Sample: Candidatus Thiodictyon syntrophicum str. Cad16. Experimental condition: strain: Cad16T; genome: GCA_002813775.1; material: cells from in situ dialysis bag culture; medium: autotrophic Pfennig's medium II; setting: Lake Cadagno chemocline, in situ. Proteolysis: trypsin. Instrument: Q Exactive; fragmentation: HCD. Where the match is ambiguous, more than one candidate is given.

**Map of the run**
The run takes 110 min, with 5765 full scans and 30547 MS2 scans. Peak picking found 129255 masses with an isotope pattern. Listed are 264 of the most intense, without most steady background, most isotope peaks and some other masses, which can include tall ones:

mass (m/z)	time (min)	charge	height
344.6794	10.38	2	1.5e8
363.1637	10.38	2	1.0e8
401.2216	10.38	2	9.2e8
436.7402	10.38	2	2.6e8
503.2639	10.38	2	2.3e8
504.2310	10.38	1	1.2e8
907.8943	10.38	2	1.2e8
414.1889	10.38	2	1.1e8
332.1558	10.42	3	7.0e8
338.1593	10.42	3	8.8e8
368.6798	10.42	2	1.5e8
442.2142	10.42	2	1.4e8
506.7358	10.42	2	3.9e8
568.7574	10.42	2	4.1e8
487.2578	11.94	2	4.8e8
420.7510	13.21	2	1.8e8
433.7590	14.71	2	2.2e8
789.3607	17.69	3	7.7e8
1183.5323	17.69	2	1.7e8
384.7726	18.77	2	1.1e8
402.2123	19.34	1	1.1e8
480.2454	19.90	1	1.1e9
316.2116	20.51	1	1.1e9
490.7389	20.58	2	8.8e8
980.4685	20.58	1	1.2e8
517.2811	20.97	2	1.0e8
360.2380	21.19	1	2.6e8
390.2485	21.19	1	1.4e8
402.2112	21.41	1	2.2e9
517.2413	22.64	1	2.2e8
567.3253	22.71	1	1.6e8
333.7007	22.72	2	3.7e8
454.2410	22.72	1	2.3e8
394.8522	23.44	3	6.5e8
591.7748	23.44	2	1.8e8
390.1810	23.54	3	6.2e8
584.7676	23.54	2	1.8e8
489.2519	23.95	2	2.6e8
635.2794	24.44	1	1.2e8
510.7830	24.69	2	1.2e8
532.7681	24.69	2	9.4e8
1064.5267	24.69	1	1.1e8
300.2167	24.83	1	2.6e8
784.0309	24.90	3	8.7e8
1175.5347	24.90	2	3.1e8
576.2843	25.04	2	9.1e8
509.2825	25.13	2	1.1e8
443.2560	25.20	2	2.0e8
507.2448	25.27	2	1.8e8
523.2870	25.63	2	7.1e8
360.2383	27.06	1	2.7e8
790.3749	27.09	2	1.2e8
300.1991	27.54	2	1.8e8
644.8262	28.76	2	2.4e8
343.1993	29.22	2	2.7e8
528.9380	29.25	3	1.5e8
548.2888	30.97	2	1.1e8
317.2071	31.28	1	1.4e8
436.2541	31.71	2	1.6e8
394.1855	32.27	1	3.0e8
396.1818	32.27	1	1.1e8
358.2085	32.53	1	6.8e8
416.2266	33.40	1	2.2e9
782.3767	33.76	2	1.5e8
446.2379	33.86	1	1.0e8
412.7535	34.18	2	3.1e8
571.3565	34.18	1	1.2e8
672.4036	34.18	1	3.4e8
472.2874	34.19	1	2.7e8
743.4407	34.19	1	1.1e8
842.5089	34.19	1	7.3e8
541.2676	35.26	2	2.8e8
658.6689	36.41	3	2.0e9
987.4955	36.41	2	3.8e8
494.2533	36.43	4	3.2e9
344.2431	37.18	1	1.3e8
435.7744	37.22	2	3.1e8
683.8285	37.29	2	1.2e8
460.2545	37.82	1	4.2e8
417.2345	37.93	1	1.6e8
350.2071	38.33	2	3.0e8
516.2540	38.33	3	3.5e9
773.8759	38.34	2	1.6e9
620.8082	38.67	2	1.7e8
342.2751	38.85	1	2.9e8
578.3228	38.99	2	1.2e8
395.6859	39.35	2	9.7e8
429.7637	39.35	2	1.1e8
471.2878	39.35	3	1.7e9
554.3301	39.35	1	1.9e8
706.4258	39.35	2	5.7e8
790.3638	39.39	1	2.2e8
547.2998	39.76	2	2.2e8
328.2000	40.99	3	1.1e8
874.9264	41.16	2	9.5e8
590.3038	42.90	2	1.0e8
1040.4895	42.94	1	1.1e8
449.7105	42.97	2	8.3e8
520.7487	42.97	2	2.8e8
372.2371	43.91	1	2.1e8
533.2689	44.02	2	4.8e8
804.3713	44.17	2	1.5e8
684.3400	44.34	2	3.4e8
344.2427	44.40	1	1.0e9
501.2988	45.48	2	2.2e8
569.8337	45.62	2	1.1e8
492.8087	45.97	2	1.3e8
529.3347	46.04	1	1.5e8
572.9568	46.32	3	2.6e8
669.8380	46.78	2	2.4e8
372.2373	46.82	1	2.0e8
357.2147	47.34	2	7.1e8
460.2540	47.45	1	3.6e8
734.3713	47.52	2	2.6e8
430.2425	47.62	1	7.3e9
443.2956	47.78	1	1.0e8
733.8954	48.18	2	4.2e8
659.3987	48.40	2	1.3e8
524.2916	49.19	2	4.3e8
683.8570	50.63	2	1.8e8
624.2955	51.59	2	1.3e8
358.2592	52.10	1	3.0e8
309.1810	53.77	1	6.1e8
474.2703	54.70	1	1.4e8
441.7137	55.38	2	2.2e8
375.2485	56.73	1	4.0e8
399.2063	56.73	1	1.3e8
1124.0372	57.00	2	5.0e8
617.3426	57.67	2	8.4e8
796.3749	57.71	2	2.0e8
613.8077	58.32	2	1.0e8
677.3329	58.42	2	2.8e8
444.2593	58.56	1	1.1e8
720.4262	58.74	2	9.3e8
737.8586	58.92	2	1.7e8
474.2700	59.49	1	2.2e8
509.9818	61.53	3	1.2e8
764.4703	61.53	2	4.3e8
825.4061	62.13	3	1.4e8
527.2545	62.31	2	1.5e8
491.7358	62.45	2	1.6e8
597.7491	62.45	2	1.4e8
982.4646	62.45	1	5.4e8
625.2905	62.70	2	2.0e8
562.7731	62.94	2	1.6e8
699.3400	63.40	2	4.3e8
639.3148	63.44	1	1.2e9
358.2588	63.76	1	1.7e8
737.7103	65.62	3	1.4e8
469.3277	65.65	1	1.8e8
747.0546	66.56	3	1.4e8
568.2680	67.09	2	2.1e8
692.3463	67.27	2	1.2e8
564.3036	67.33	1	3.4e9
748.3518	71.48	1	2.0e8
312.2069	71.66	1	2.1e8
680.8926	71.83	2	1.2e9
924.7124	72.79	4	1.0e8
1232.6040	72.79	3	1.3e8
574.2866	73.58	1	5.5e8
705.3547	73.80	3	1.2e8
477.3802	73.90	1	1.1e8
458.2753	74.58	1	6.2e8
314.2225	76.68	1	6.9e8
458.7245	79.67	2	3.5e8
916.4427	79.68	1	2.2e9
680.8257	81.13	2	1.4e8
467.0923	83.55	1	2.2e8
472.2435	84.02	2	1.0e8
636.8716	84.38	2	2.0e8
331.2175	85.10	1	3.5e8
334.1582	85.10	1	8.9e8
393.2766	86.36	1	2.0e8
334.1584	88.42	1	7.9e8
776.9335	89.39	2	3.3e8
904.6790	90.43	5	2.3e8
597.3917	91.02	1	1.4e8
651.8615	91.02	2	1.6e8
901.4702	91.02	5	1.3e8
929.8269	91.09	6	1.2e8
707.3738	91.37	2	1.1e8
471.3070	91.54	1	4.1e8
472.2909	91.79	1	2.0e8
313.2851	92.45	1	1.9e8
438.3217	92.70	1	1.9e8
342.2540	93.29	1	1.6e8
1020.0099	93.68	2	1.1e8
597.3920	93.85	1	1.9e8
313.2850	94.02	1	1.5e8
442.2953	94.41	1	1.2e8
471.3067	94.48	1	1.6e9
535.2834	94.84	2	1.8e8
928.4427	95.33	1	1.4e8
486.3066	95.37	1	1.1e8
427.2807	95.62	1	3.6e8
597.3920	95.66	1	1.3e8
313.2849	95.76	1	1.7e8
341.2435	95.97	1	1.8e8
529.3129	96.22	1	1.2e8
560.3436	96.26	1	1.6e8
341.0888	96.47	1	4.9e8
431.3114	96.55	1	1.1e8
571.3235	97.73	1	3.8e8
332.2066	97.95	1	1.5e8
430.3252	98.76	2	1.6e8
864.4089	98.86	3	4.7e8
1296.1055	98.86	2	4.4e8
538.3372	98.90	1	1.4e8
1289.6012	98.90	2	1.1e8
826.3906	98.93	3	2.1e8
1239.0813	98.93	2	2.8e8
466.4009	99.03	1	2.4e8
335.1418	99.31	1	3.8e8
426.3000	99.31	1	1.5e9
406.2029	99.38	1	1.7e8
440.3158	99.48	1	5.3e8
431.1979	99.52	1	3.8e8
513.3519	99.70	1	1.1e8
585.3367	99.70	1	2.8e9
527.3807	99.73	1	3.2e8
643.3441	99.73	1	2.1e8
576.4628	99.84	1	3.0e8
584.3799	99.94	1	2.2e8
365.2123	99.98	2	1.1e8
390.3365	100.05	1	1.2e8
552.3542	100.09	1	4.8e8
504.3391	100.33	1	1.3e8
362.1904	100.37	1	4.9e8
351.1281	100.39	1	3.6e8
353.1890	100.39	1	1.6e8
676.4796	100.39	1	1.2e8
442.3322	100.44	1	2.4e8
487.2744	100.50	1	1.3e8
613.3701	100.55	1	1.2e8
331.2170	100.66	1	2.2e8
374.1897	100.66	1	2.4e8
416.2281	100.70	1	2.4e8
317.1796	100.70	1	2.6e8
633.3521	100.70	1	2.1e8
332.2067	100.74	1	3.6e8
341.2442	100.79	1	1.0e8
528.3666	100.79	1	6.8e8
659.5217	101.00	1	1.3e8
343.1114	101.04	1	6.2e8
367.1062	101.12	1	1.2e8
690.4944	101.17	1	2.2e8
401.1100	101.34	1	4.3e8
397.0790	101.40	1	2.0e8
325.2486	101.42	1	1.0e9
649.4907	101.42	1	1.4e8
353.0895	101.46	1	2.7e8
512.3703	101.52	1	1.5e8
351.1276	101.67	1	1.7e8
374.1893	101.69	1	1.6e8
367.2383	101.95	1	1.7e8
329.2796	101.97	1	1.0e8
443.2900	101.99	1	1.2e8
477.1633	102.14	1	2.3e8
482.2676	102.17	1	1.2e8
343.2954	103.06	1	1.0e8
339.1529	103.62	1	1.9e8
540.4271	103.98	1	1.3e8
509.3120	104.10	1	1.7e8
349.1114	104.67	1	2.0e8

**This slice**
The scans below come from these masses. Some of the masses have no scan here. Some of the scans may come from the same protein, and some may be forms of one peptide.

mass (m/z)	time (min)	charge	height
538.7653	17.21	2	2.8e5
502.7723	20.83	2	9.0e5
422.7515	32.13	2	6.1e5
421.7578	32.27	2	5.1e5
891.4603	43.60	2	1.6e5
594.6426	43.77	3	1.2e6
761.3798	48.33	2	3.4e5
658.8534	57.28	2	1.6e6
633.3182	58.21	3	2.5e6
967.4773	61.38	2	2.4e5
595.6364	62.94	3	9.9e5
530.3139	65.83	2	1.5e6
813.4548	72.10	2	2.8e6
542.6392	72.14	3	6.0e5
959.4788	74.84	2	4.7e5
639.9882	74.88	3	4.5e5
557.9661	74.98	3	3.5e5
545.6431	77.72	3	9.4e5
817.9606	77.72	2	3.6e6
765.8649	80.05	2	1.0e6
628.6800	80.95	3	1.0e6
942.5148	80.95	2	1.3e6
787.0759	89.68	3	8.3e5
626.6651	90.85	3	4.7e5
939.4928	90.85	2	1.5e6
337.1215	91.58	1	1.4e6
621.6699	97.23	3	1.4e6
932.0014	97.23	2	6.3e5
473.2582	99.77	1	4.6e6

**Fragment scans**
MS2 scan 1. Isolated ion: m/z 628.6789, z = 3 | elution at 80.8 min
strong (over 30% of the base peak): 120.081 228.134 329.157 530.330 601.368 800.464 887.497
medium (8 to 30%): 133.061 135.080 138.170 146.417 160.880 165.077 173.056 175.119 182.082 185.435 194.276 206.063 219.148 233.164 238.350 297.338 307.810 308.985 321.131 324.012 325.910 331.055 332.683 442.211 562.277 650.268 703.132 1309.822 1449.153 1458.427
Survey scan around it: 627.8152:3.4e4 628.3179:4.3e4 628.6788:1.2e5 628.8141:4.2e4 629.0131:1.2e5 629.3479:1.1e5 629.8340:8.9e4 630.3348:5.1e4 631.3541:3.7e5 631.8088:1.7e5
Fragment annotation: 175.119 y1, 530.330 y4, 601.368 y5, 800.464 y8, 887.497 y9, 228.134 b2
Sequence: VQLTAAQGDLSGAAALLER - 90%
Protein: Thioredoxin (THSYN_08495, A0A2K8U5X0, Candidatus Thiodictyon)

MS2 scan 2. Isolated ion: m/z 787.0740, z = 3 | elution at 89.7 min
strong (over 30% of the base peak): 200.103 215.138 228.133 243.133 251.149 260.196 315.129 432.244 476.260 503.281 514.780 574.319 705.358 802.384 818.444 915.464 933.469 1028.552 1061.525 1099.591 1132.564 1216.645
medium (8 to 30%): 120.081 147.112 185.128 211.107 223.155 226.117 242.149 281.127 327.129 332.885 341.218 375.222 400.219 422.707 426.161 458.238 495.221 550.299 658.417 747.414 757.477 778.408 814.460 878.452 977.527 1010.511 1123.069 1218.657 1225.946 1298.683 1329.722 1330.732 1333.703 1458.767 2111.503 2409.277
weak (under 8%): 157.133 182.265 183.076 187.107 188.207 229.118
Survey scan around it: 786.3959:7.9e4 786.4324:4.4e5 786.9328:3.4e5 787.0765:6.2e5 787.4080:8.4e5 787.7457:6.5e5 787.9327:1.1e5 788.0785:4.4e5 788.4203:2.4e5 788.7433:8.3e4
Fragment annotation: 147.112 y1, 260.196 y2, 375.222 y3, 432.244 y4, 503.281 y5, 574.319 y6, 705.358 y7, 818.444 y8, 933.469 y9, 1061.525 y10, 1132.564 y11, 251.149 b2, 476.260 b4, 802.384 b8, 915.464 b9, 458.238 b9(2+), 1028.552 b10, 514.780 b10(2+), 1099.591 b11, 550.299 b11(2+), 1298.683 b13, 223.155 a2, 157.133 internal LA-CO, 185.128 internal LA, 200.103 internal AQ, 226.117 internal PQ, 229.118 internal DL, 315.129 internal AQD, 327.129 internal PGDG, 495.221 internal PQPGD
Sequence: HLPQPGDGLLAQAQDLMAAGDLK - 99%
Protein: Thioredoxin (THSYN_08495, A0A2K8U5X0, Candidatus Thiodictyon)
Probably co-isolated: IELDDTQVLAVLDK [z=2] - 243.133 b2, 757.477 y7, 1216.645 y11, 1329.722 y12, 1458.767 y13

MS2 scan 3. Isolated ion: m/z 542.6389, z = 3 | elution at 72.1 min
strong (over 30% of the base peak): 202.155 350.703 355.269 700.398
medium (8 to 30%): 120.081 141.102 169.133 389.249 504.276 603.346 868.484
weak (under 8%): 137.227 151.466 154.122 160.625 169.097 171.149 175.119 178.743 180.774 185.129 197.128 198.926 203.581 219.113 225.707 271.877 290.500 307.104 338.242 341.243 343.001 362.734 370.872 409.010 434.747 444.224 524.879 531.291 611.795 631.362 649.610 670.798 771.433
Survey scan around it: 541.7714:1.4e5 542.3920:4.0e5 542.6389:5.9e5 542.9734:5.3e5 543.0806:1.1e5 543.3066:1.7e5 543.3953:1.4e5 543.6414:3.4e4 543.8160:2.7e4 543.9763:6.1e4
Fragment annotation: 175.119 y1, 389.249 y3, 504.276 y4, 603.346 y5, 700.398 y6, 350.703 y6(2+), 771.433 y7, 868.484 y8, 434.747 y8(2+), 219.113 b2, 531.291 b5, 631.362 y13-H2O(2+), 120.081 immonium F
Sequence: FAQALVGAPAPVDLTR - 99%
Protein: Thioredoxin (THSYN_08495, A0A2K8U5X0, Candidatus Thiodictyon)

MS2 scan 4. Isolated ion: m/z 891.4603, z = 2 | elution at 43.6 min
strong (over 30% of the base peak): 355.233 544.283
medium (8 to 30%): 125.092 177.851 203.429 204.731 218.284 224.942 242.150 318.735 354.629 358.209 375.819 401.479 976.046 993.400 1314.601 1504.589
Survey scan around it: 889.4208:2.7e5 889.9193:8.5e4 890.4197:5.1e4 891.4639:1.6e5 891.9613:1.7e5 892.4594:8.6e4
Fragment annotation: 544.283 y5, 1314.601 y12, 242.150 b3, 355.233 b4
Sequence: AAVLIEQAQAQDPSNAR - 90%
Protein: Thioredoxin (THSYN_08495, A0A2K8U5X0, Candidatus Thiodictyon)

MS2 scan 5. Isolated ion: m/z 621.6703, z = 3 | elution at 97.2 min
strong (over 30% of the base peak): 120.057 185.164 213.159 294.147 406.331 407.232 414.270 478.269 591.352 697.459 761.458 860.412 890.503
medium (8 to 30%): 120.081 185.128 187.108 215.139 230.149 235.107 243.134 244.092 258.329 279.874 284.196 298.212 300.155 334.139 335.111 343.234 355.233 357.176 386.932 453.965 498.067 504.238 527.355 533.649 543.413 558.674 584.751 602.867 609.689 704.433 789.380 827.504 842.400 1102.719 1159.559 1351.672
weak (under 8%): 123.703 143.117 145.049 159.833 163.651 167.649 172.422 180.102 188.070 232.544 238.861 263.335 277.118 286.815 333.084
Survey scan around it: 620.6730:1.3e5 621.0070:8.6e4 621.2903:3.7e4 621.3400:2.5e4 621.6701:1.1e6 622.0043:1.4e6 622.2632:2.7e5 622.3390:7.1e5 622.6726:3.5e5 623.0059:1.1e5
Fragment annotation: 294.147 y2, 407.232 y3, 478.269 y4, 591.352 y5, 704.433 y6, 761.458 y7, 890.503 y8, 213.159 b2, 284.196 b3, 789.380 b8, 860.412 b9, 1159.559 b12, 230.149 y2-CH4SO, 277.118 y2-NH3, 343.234 y3-CH4SO, 414.270 y4-CH4SO, 527.355 y5-CH4SO, 697.459 y7-CH4SO, 842.400 b9-H2O, 185.164 a2, 185.128 internal LA, 215.139 internal LE-CO, 243.134 internal LE, 244.092 internal AGD, 298.212 internal LLA, 300.155 internal LEG, 334.139 internal FEG, 355.233 internal GLLA, 357.176 internal LAGD, 120.081 immonium F
Sequence: VLAGDFEGALEGLLALM[+15.9949]K - 99%
Protein: Thioredoxin (THSYN_08495, A0A2K8U5X0, Candidatus Thiodictyon)

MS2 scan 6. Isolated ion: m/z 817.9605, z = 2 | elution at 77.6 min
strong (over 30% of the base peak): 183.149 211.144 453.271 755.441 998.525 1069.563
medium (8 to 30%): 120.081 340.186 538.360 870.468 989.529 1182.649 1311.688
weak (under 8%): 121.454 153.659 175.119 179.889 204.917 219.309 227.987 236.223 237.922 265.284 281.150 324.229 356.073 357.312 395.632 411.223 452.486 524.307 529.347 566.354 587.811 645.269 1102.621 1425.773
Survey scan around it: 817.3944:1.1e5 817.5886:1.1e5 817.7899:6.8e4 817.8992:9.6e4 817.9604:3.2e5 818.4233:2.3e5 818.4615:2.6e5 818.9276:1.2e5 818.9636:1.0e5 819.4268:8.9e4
Fragment annotation: 175.119 y1, 529.347 y5, 755.441 y7, 870.468 y8, 998.525 y9, 1069.563 y10, 1182.649 y11, 1311.688 y12, 211.144 b2, 324.229 b3, 453.271 b4, 566.354 b5, 183.149 a2, 538.360 a5, 340.186 internal PIE, 524.307 internal PIELA
Sequence: LPIELAQDPEVAALR - 99%
Protein: Thioredoxin (THSYN_08495, A0A2K8U5X0, Candidatus Thiodictyon)

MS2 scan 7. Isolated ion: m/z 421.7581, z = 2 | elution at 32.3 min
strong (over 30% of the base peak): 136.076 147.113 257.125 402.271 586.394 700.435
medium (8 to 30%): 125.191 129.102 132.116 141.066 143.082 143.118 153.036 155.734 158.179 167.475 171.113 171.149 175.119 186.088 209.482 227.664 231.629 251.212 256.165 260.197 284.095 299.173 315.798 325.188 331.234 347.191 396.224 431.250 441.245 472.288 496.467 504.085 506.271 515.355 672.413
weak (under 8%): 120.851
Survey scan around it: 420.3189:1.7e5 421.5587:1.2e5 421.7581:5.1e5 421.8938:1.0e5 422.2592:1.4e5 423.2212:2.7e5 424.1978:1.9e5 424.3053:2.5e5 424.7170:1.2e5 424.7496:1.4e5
Fragment annotation: 147.113 y1, 260.197 y2, 331.234 y3, 402.271 y4, 515.355 y5, 586.394 y6, 700.435 y7, 143.082 b2, 257.125 b3, 441.245 b5, 129.102 y1-H2O, 186.088 internal AN, 256.165 internal ALA, 299.173 internal NAL
Sequence: AANALAALK - 99%
Protein: Plasma-membrane proton-efflux P-type ATPase (THSYN_31270, A0A2K8UIL2, Candidatus Thiodictyon)

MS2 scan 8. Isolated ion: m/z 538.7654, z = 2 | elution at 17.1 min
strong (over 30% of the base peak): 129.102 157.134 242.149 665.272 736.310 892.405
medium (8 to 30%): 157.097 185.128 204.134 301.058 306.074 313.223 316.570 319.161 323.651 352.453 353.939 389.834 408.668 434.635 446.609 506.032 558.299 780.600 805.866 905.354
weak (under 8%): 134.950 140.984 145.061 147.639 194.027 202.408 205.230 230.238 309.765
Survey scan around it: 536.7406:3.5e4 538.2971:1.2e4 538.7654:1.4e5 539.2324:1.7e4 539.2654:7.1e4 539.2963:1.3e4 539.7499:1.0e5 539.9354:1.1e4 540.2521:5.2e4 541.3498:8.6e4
Fragment annotation: 204.134 y2, 319.161 y3, 665.272 y7, 736.310 y8, 892.405 y10, 185.128 b2, 242.149 b3, 129.102 y1-H2O, 157.134 a2, 145.061 internal SG, 157.097 internal GV
Sequence: ALGVASSGDDGK - 99%
Protein: Plasma-membrane proton-efflux P-type ATPase (THSYN_31270, A0A2K8UIL2, Candidatus Thiodictyon)

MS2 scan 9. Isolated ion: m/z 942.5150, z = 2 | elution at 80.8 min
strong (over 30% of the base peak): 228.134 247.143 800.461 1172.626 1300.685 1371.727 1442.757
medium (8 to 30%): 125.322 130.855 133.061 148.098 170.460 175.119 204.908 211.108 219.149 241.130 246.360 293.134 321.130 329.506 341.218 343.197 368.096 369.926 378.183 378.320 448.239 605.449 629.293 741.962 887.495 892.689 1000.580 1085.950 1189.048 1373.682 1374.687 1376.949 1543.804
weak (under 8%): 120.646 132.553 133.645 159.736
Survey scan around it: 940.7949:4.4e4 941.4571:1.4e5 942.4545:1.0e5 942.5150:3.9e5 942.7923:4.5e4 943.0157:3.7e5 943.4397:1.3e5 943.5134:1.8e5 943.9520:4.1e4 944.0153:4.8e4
Same neutral mass as scan 1, at another charge and at about the same time. Recurring here: scan 1's b2, y1, y8 and y9.
Fragment annotation: 175.119 y1, 800.461 y8, 887.495 y9, 1000.580 y10, 1172.626 y12, 1300.685 y13, 1371.727 y14, 1442.757 y15, 1543.804 y16, 228.134 b2, 341.218 b3, 211.108 b2-NH3, 343.197 internal QLT
Sequence: VQLTAAQGDLSGAAALLER - 99%
Protein: Thioredoxin (THSYN_08495, A0A2K8U5X0, Candidatus Thiodictyon)

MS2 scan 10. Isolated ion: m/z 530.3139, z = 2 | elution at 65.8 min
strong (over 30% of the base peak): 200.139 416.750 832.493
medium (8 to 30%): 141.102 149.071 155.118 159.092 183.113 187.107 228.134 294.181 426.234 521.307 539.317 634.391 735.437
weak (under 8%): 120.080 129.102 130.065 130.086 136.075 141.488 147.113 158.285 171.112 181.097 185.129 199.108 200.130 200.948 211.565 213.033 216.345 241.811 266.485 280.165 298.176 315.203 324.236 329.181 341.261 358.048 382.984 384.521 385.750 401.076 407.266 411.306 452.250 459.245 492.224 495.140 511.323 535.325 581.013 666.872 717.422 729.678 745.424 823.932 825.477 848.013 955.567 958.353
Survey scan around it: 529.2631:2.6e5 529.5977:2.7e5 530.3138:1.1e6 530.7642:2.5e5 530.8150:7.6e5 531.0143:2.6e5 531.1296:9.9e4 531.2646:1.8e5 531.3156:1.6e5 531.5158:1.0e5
Fragment annotation: 147.113 y1, 294.181 y2, 407.266 y3, 535.325 y4, 634.391 y5, 735.437 y6, 832.493 y7, 416.750 y7(2+), 228.134 b2, 426.234 b4, 129.102 y1-H2O, 130.086 y1-NH3, 717.422 y6-H2O, 200.139 a2, 521.307 precursor-H2O(2+), 171.112 internal PT-CO, 181.097 internal PT-H2O, 199.108 internal PT, 280.165 internal PTV-H2O, 298.176 internal PTV, 329.181 internal TVQ, 539.317 internal PTVQL, 120.080 immonium F
Sequence: NLPTVQLFK - 99%
Protein: Thioredoxin (THSYN_08495, A0A2K8U5X0, Candidatus Thiodictyon)

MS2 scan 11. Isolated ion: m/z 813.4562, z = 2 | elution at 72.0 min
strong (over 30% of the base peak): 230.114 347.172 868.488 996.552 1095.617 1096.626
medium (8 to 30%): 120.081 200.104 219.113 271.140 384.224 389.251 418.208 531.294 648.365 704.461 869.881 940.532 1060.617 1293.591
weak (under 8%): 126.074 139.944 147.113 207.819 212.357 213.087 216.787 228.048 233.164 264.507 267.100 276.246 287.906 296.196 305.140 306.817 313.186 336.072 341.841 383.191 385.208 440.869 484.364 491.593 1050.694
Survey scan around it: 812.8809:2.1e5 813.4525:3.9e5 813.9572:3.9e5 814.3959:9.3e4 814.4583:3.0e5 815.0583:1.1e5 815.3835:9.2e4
The same neutral mass as scan 3, at another charge and at about the same time. Shared peaks include scan 3's b2, b5, y3 and y8.
Fragment annotation: 389.251 y3, 868.488 y8, 996.552 y10, 1095.617 y11, 219.113 b2, 347.172 b3, 418.208 b4, 531.294 b5, 200.104 internal AQ, 271.140 internal AQA, 313.186 internal QAL, 383.191 internal APVD, 384.224 internal AQAL, 120.081 immonium F, 1096.626 y11 13C
Sequence: FAQALVGAPAPVDLTR - 90%
Protein: Thioredoxin (THSYN_08495, A0A2K8U5X0, Candidatus Thiodictyon)

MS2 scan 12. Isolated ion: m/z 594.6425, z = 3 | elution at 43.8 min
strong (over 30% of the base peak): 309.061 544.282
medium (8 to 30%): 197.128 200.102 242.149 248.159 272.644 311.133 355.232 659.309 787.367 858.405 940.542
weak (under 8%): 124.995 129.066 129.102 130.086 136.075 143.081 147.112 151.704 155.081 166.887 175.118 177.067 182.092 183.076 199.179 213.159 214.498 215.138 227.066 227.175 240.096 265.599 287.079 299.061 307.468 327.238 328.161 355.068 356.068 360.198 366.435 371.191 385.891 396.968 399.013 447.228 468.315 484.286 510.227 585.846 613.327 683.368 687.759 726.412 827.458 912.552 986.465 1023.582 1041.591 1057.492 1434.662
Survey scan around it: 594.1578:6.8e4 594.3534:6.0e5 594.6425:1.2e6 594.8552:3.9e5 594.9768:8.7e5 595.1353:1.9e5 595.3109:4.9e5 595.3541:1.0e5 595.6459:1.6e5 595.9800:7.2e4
Same neutral mass as scan 4, in a different charge state and at about the same time. The peaks in common include scan 4's b3, b4 and y5.
Fragment annotation: 175.118 y1, 360.198 y3, 447.228 y4, 544.282 y5, 272.644 y5(2+), 659.309 y6, 787.367 y7, 858.405 y8, 986.465 y9, 1057.492 y10, 143.081 b2, 242.149 b3, 355.232 b4, 468.315 b5, 327.238 a4, 199.179 internal LI-CO, 200.102 internal QA, 213.159 internal VL, 227.175 internal LI, 328.161 internal QAQ, 371.191 internal IEQ
Sequence: AAVLIEQAQAQDPSNAR - 99%
Protein: Thioredoxin (THSYN_08495, A0A2K8U5X0, Candidatus Thiodictyon)

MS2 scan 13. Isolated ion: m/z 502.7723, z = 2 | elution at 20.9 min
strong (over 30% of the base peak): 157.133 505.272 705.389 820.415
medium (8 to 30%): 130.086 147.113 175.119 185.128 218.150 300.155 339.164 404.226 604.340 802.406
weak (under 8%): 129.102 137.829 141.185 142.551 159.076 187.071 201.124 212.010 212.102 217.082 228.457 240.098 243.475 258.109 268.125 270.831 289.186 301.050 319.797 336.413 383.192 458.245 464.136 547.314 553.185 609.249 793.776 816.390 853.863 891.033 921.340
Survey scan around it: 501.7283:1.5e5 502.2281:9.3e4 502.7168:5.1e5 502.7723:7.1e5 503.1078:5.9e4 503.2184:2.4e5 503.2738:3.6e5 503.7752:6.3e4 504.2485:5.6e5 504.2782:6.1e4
Fragment annotation: 175.119 y1, 404.226 y3, 505.272 y4, 604.340 y5, 705.389 y6, 820.415 y7, 185.128 b2, 300.155 b3, 802.406 y7-H2O, 458.245 y8-H2O(2+), 383.192 b4-H2O, 157.133 a2, 201.124 internal TV, 217.082 internal DT
Sequence: ALDTVTQTR - 99%
Protein: Plasma-membrane proton-efflux P-type ATPase (THSYN_31270, A0A2K8UIL2, Candidatus Thiodictyon)

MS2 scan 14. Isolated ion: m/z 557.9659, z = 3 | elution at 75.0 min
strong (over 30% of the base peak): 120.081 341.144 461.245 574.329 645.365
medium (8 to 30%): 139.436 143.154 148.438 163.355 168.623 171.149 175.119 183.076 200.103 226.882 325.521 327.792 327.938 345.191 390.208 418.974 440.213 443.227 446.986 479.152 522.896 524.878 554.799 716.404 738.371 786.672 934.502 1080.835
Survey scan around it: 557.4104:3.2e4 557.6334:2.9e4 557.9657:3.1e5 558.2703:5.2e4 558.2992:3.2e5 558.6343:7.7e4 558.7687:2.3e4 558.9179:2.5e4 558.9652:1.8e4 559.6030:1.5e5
Fragment annotation: 175.119 y1, 390.208 y3, 461.245 y4, 574.329 y5, 645.365 y6, 716.404 y7, 934.502 y9, 200.103 b2, 738.371 b7, 183.076 b2-NH3, 341.144 internal PQD, 440.213 internal PQDV, 120.081 immonium F
Sequence: AQPQDVVFAAALASQR - 99%
Protein: Plasma-membrane proton-efflux P-type ATPase (THSYN_31270, A0A2K8UIL2, Candidatus Thiodictyon)

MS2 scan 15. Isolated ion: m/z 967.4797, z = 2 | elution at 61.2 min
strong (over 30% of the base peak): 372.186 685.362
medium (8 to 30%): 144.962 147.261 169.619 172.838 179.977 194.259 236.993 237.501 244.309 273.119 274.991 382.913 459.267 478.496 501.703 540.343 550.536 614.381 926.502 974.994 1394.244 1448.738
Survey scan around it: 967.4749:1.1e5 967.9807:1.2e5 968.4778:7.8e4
Fragment annotation: 459.267 y4, 685.362 y6, 926.502 y9, 273.119 b3, 372.186 b4
Sequence: SGQVVDQFM[+15.9949]GALPEGQVR - 90%
Protein: Thioredoxin (THSYN_08495, A0A2K8U5X0, Candidatus Thiodictyon)

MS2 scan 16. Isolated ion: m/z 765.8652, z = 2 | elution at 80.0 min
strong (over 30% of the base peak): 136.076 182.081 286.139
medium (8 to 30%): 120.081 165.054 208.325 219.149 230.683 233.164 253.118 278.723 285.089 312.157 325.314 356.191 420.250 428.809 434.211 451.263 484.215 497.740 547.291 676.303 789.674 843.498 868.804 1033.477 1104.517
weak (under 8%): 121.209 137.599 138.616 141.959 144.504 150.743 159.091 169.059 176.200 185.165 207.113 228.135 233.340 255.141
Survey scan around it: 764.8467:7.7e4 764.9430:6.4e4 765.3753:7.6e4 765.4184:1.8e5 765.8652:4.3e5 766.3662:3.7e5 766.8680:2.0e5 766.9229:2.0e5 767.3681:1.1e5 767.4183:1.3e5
Fragment annotation: none
Sequence: no peptide assigned

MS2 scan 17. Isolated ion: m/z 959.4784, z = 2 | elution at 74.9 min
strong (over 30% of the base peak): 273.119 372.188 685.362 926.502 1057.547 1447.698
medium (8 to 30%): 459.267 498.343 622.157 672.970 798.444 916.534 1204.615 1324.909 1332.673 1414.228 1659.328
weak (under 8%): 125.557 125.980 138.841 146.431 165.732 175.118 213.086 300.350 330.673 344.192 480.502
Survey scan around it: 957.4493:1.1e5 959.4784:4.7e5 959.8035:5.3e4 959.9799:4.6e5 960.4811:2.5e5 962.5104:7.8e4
Against scan 15, the neutral mass is about 16.00 Da lighter. The peaks in common include scan 15's b3, b4, y4, y6 and y9.
Fragment annotation: 175.118 y1, 459.267 y4, 685.362 y6, 798.444 y7, 926.502 y9, 1057.547 y10, 1204.615 y11, 1332.673 y12, 1447.698 y13, 273.119 b3, 372.188 b4, 344.192 a4
Sequence: SGQVVDQFMGALPEGQVR - 99%
Protein: Thioredoxin (THSYN_08495, A0A2K8U5X0, Candidatus Thiodictyon)

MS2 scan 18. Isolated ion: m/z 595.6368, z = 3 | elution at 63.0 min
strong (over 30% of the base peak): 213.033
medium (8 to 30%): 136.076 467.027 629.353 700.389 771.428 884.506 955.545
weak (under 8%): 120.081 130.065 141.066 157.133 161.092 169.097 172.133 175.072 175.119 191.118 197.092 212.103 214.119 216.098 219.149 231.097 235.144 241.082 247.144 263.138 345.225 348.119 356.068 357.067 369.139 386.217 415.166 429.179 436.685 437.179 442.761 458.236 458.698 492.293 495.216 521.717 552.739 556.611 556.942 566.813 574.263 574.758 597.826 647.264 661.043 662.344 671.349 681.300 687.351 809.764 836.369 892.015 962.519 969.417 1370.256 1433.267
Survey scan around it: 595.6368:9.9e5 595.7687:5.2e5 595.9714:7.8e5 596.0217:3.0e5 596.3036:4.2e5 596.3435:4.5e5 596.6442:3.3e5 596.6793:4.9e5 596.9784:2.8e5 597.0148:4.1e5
Fragment annotation: 175.119 y1, 345.225 y3, 492.293 y4, 629.353 y5, 700.389 y6, 771.428 y7, 386.217 y7(2+), 884.506 y8, 442.761 y8(2+), 955.545 y9, 671.349 y12(2+), 214.119 b2, 597.826 y11-H2O(2+), 662.344 y12-H2O(2+), 197.092 b2-NH3, 120.081 immonium F
Sequence: VNTEEEQALAAHFGIR - 99%
Protein: Thioredoxin (THSYN_08495, A0A2K8U5X0, Candidatus Thiodictyon)

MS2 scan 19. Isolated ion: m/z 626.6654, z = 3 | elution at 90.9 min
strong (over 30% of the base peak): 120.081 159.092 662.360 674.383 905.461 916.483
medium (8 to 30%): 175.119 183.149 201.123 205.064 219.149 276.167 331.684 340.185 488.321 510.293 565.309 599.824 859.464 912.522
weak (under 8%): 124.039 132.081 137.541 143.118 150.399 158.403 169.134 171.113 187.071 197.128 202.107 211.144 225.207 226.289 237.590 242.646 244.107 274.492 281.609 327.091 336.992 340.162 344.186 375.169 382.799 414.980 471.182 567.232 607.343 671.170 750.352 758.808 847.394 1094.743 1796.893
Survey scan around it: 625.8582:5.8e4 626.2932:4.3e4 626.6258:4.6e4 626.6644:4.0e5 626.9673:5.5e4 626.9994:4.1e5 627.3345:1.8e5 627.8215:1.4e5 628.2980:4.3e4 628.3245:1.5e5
Fragment annotation: 175.119 y1, 276.167 y2, 488.321 y4, 674.383 y6, 859.464 y8, 916.483 y9, 205.064 b2, 375.169 b4, 120.081 immonium F
Sequence: GM[+15.9949]VAVFDLLGGQGELVTR - 90%
Protein: Thioredoxin (THSYN_08495, A0A2K8U5X0, Candidatus Thiodictyon)

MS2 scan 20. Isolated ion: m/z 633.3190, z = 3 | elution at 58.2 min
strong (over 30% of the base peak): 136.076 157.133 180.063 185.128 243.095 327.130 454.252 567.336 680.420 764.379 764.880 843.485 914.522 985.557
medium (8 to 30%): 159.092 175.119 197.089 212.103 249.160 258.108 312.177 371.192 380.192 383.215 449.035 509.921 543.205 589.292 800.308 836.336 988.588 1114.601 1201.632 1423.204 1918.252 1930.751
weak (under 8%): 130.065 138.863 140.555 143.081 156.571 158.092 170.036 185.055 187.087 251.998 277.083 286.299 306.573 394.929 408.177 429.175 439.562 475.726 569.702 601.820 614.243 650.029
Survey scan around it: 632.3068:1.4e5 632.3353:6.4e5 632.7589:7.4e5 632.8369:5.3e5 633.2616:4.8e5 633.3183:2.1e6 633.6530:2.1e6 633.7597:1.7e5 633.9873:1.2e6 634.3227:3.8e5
Fragment annotation: 175.119 y1, 312.177 y2, 383.215 y3, 454.252 y4, 567.336 y5, 680.420 y6, 843.485 y7, 914.522 y8, 985.557 y9, 1114.601 y10, 1201.632 y11, 764.379 y14(2+), 185.128 b2, 371.192 b4, 158.092 y1-NH3, 157.133 a2, 143.081 internal AA, 212.103 internal PN, 258.108 internal AAD, 327.130 internal DPN, 543.205 internal PNDSE, 614.243 internal PNDSEA, 136.076 immonium Y, 764.880 y14(2+) 13C
Sequence: LAADPNDSEAAYLLAAHR - 99%
Protein: Thioredoxin (THSYN_08495, A0A2K8U5X0, Candidatus Thiodictyon)

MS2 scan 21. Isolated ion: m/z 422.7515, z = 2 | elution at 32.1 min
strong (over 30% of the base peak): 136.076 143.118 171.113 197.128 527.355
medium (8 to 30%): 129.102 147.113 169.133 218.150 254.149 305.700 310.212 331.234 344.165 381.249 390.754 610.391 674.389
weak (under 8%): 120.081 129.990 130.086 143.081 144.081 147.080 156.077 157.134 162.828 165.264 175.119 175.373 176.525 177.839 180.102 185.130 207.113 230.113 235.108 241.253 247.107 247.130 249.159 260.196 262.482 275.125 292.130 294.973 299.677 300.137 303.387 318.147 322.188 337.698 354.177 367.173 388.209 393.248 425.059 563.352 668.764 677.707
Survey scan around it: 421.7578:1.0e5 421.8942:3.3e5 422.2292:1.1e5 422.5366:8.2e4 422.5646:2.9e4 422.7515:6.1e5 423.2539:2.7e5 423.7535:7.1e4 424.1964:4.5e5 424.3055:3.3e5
Fragment annotation: 147.113 y1, 218.150 y2, 331.234 y3, 527.355 y5, 674.389 y6, 337.698 y6(2+), 171.113 b2, 318.147 b3, 129.102 y1-H2O, 130.086 y1-NH3, 610.391 y6-CH4SO, 305.700 y6-CH4SO(2+), 254.149 b3-CH4SO, 300.137 b3-H2O, 563.352 b6-CH4SO, 143.118 a2, 390.754 precursor-CH4SO(2+), 157.134 internal LA-CO, 169.133 internal PV-CO, 185.130 internal LA, 197.128 internal PV, 310.212 internal PVL, 344.165 internal M[+15.9949]PV, 381.249 internal PVLA
Sequence: GLM[+15.9949]PVLAK - 99%
Protein: Thioredoxin (THSYN_08495, A0A2K8U5X0, Candidatus Thiodictyon)

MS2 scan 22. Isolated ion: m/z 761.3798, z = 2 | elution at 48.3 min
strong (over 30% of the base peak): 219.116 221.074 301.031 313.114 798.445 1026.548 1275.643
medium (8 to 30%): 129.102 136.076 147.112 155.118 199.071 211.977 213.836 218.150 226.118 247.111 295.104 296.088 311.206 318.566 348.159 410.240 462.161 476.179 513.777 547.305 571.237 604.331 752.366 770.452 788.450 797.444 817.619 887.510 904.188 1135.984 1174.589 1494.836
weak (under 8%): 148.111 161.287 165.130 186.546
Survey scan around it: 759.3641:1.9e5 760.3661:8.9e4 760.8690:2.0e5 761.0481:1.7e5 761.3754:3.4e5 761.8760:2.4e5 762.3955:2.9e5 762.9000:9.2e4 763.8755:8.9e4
Fragment annotation: 147.112 y1, 218.150 y2, 547.305 y5, 604.331 y6, 788.450 y8, 887.510 y9, 1174.589 y12, 1275.643 y13, 247.111 b2, 348.159 b3, 129.102 y1-H2O, 571.237 b6-CH4SO, 219.116 a2, 752.366 precursor-H2O(2+)
Sequence: M[+15.9949]VTGDDVAIGSEIAK - 99%
Protein: Plasma-membrane proton-efflux P-type ATPase (THSYN_31270, A0A2K8UIL2, Candidatus Thiodictyon)

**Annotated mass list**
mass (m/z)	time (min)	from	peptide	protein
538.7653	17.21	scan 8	ALGVASSGDDGK	Plasma-membrane proton-efflux P-type ATPase (A0A2K8UIL2)
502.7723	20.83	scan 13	ALDTVTQTR	Plasma-membrane proton-efflux P-type ATPase (A0A2K8UIL2)
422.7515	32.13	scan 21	GLM[+15.9949]PVLAK	Thioredoxin (A0A2K8U5X0)
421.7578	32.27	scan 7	AANALAALK	Plasma-membrane proton-efflux P-type ATPase (A0A2K8UIL2)
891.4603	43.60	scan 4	AAVLIEQAQAQDPSNAR	Thioredoxin (A0A2K8U5X0)
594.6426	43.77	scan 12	AAVLIEQAQAQDPSNAR	Thioredoxin (A0A2K8U5X0)
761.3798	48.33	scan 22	M[+15.9949]VTGDDVAIGSEIAK	Plasma-membrane proton-efflux P-type ATPase (A0A2K8UIL2)
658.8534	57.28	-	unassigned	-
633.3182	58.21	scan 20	LAADPNDSEAAYLLAAHR	Thioredoxin (A0A2K8U5X0)
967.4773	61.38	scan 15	SGQVVDQFM[+15.9949]GALPEGQVR	Thioredoxin (A0A2K8U5X0)
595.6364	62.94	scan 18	VNTEEEQALAAHFGIR	Thioredoxin (A0A2K8U5X0)
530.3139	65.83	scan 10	NLPTVQLFK	Thioredoxin (A0A2K8U5X0)
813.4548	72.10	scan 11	FAQALVGAPAPVDLTR	Thioredoxin (A0A2K8U5X0)
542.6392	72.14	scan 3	FAQALVGAPAPVDLTR	Thioredoxin (A0A2K8U5X0)
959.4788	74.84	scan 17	SGQVVDQFMGALPEGQVR	Thioredoxin (A0A2K8U5X0)
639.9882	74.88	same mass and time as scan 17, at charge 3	SGQVVDQFMGALPEGQVR	Thioredoxin (A0A2K8U5X0)
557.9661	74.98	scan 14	AQPQDVVFAAALASQR	Plasma-membrane proton-efflux P-type ATPase (A0A2K8UIL2)
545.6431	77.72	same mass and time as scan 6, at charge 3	LPIELAQDPEVAALR	Thioredoxin (A0A2K8U5X0)
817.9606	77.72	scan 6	LPIELAQDPEVAALR	Thioredoxin (A0A2K8U5X0)
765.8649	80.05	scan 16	unassigned	-
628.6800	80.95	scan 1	VQLTAAQGDLSGAAALLER	Thioredoxin (A0A2K8U5X0)
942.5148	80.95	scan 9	VQLTAAQGDLSGAAALLER	Thioredoxin (A0A2K8U5X0)
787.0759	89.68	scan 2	HLPQPGDGLLAQAQDLMAAGDLK	Thioredoxin (A0A2K8U5X0)
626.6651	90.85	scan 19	GM[+15.9949]VAVFDLLGGQGELVTR	Thioredoxin (A0A2K8U5X0)
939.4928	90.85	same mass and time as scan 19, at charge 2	GM[+15.9949]VAVFDLLGGQGELVTR	Thioredoxin (A0A2K8U5X0)
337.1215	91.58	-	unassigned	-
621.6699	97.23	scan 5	VLAGDFEGALEGLLALM[+15.9949]K	Thioredoxin (A0A2K8U5X0)
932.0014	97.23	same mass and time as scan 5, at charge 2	VLAGDFEGALEGLLALM[+15.9949]K	Thioredoxin (A0A2K8U5X0)
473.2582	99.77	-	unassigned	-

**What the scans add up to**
- Scans 1, 2, 3, 4, 5, 6, 9, 10, 11, 12, 15, 17, 18, 19, 20 and 21: 12 peptides of Thioredoxin (THSYN_08495, A0A2K8U5X0, Candidatus Thiodictyon). These scans cover residues 42-49, 63-105, 111-133, 135-151, 157-190, 195-210, 212-247 and 260-277 of its 287 residues.
- Scans 7, 8, 13, 14 and 22: 5 peptides of Plasma-membrane proton-efflux P-type ATPase (THSYN_31270, A0A2K8UIL2, Candidatus Thiodictyon). These scans cover residues 132-140, 373-388, 407-415, 476-487 and 521-535 of its 873 residues.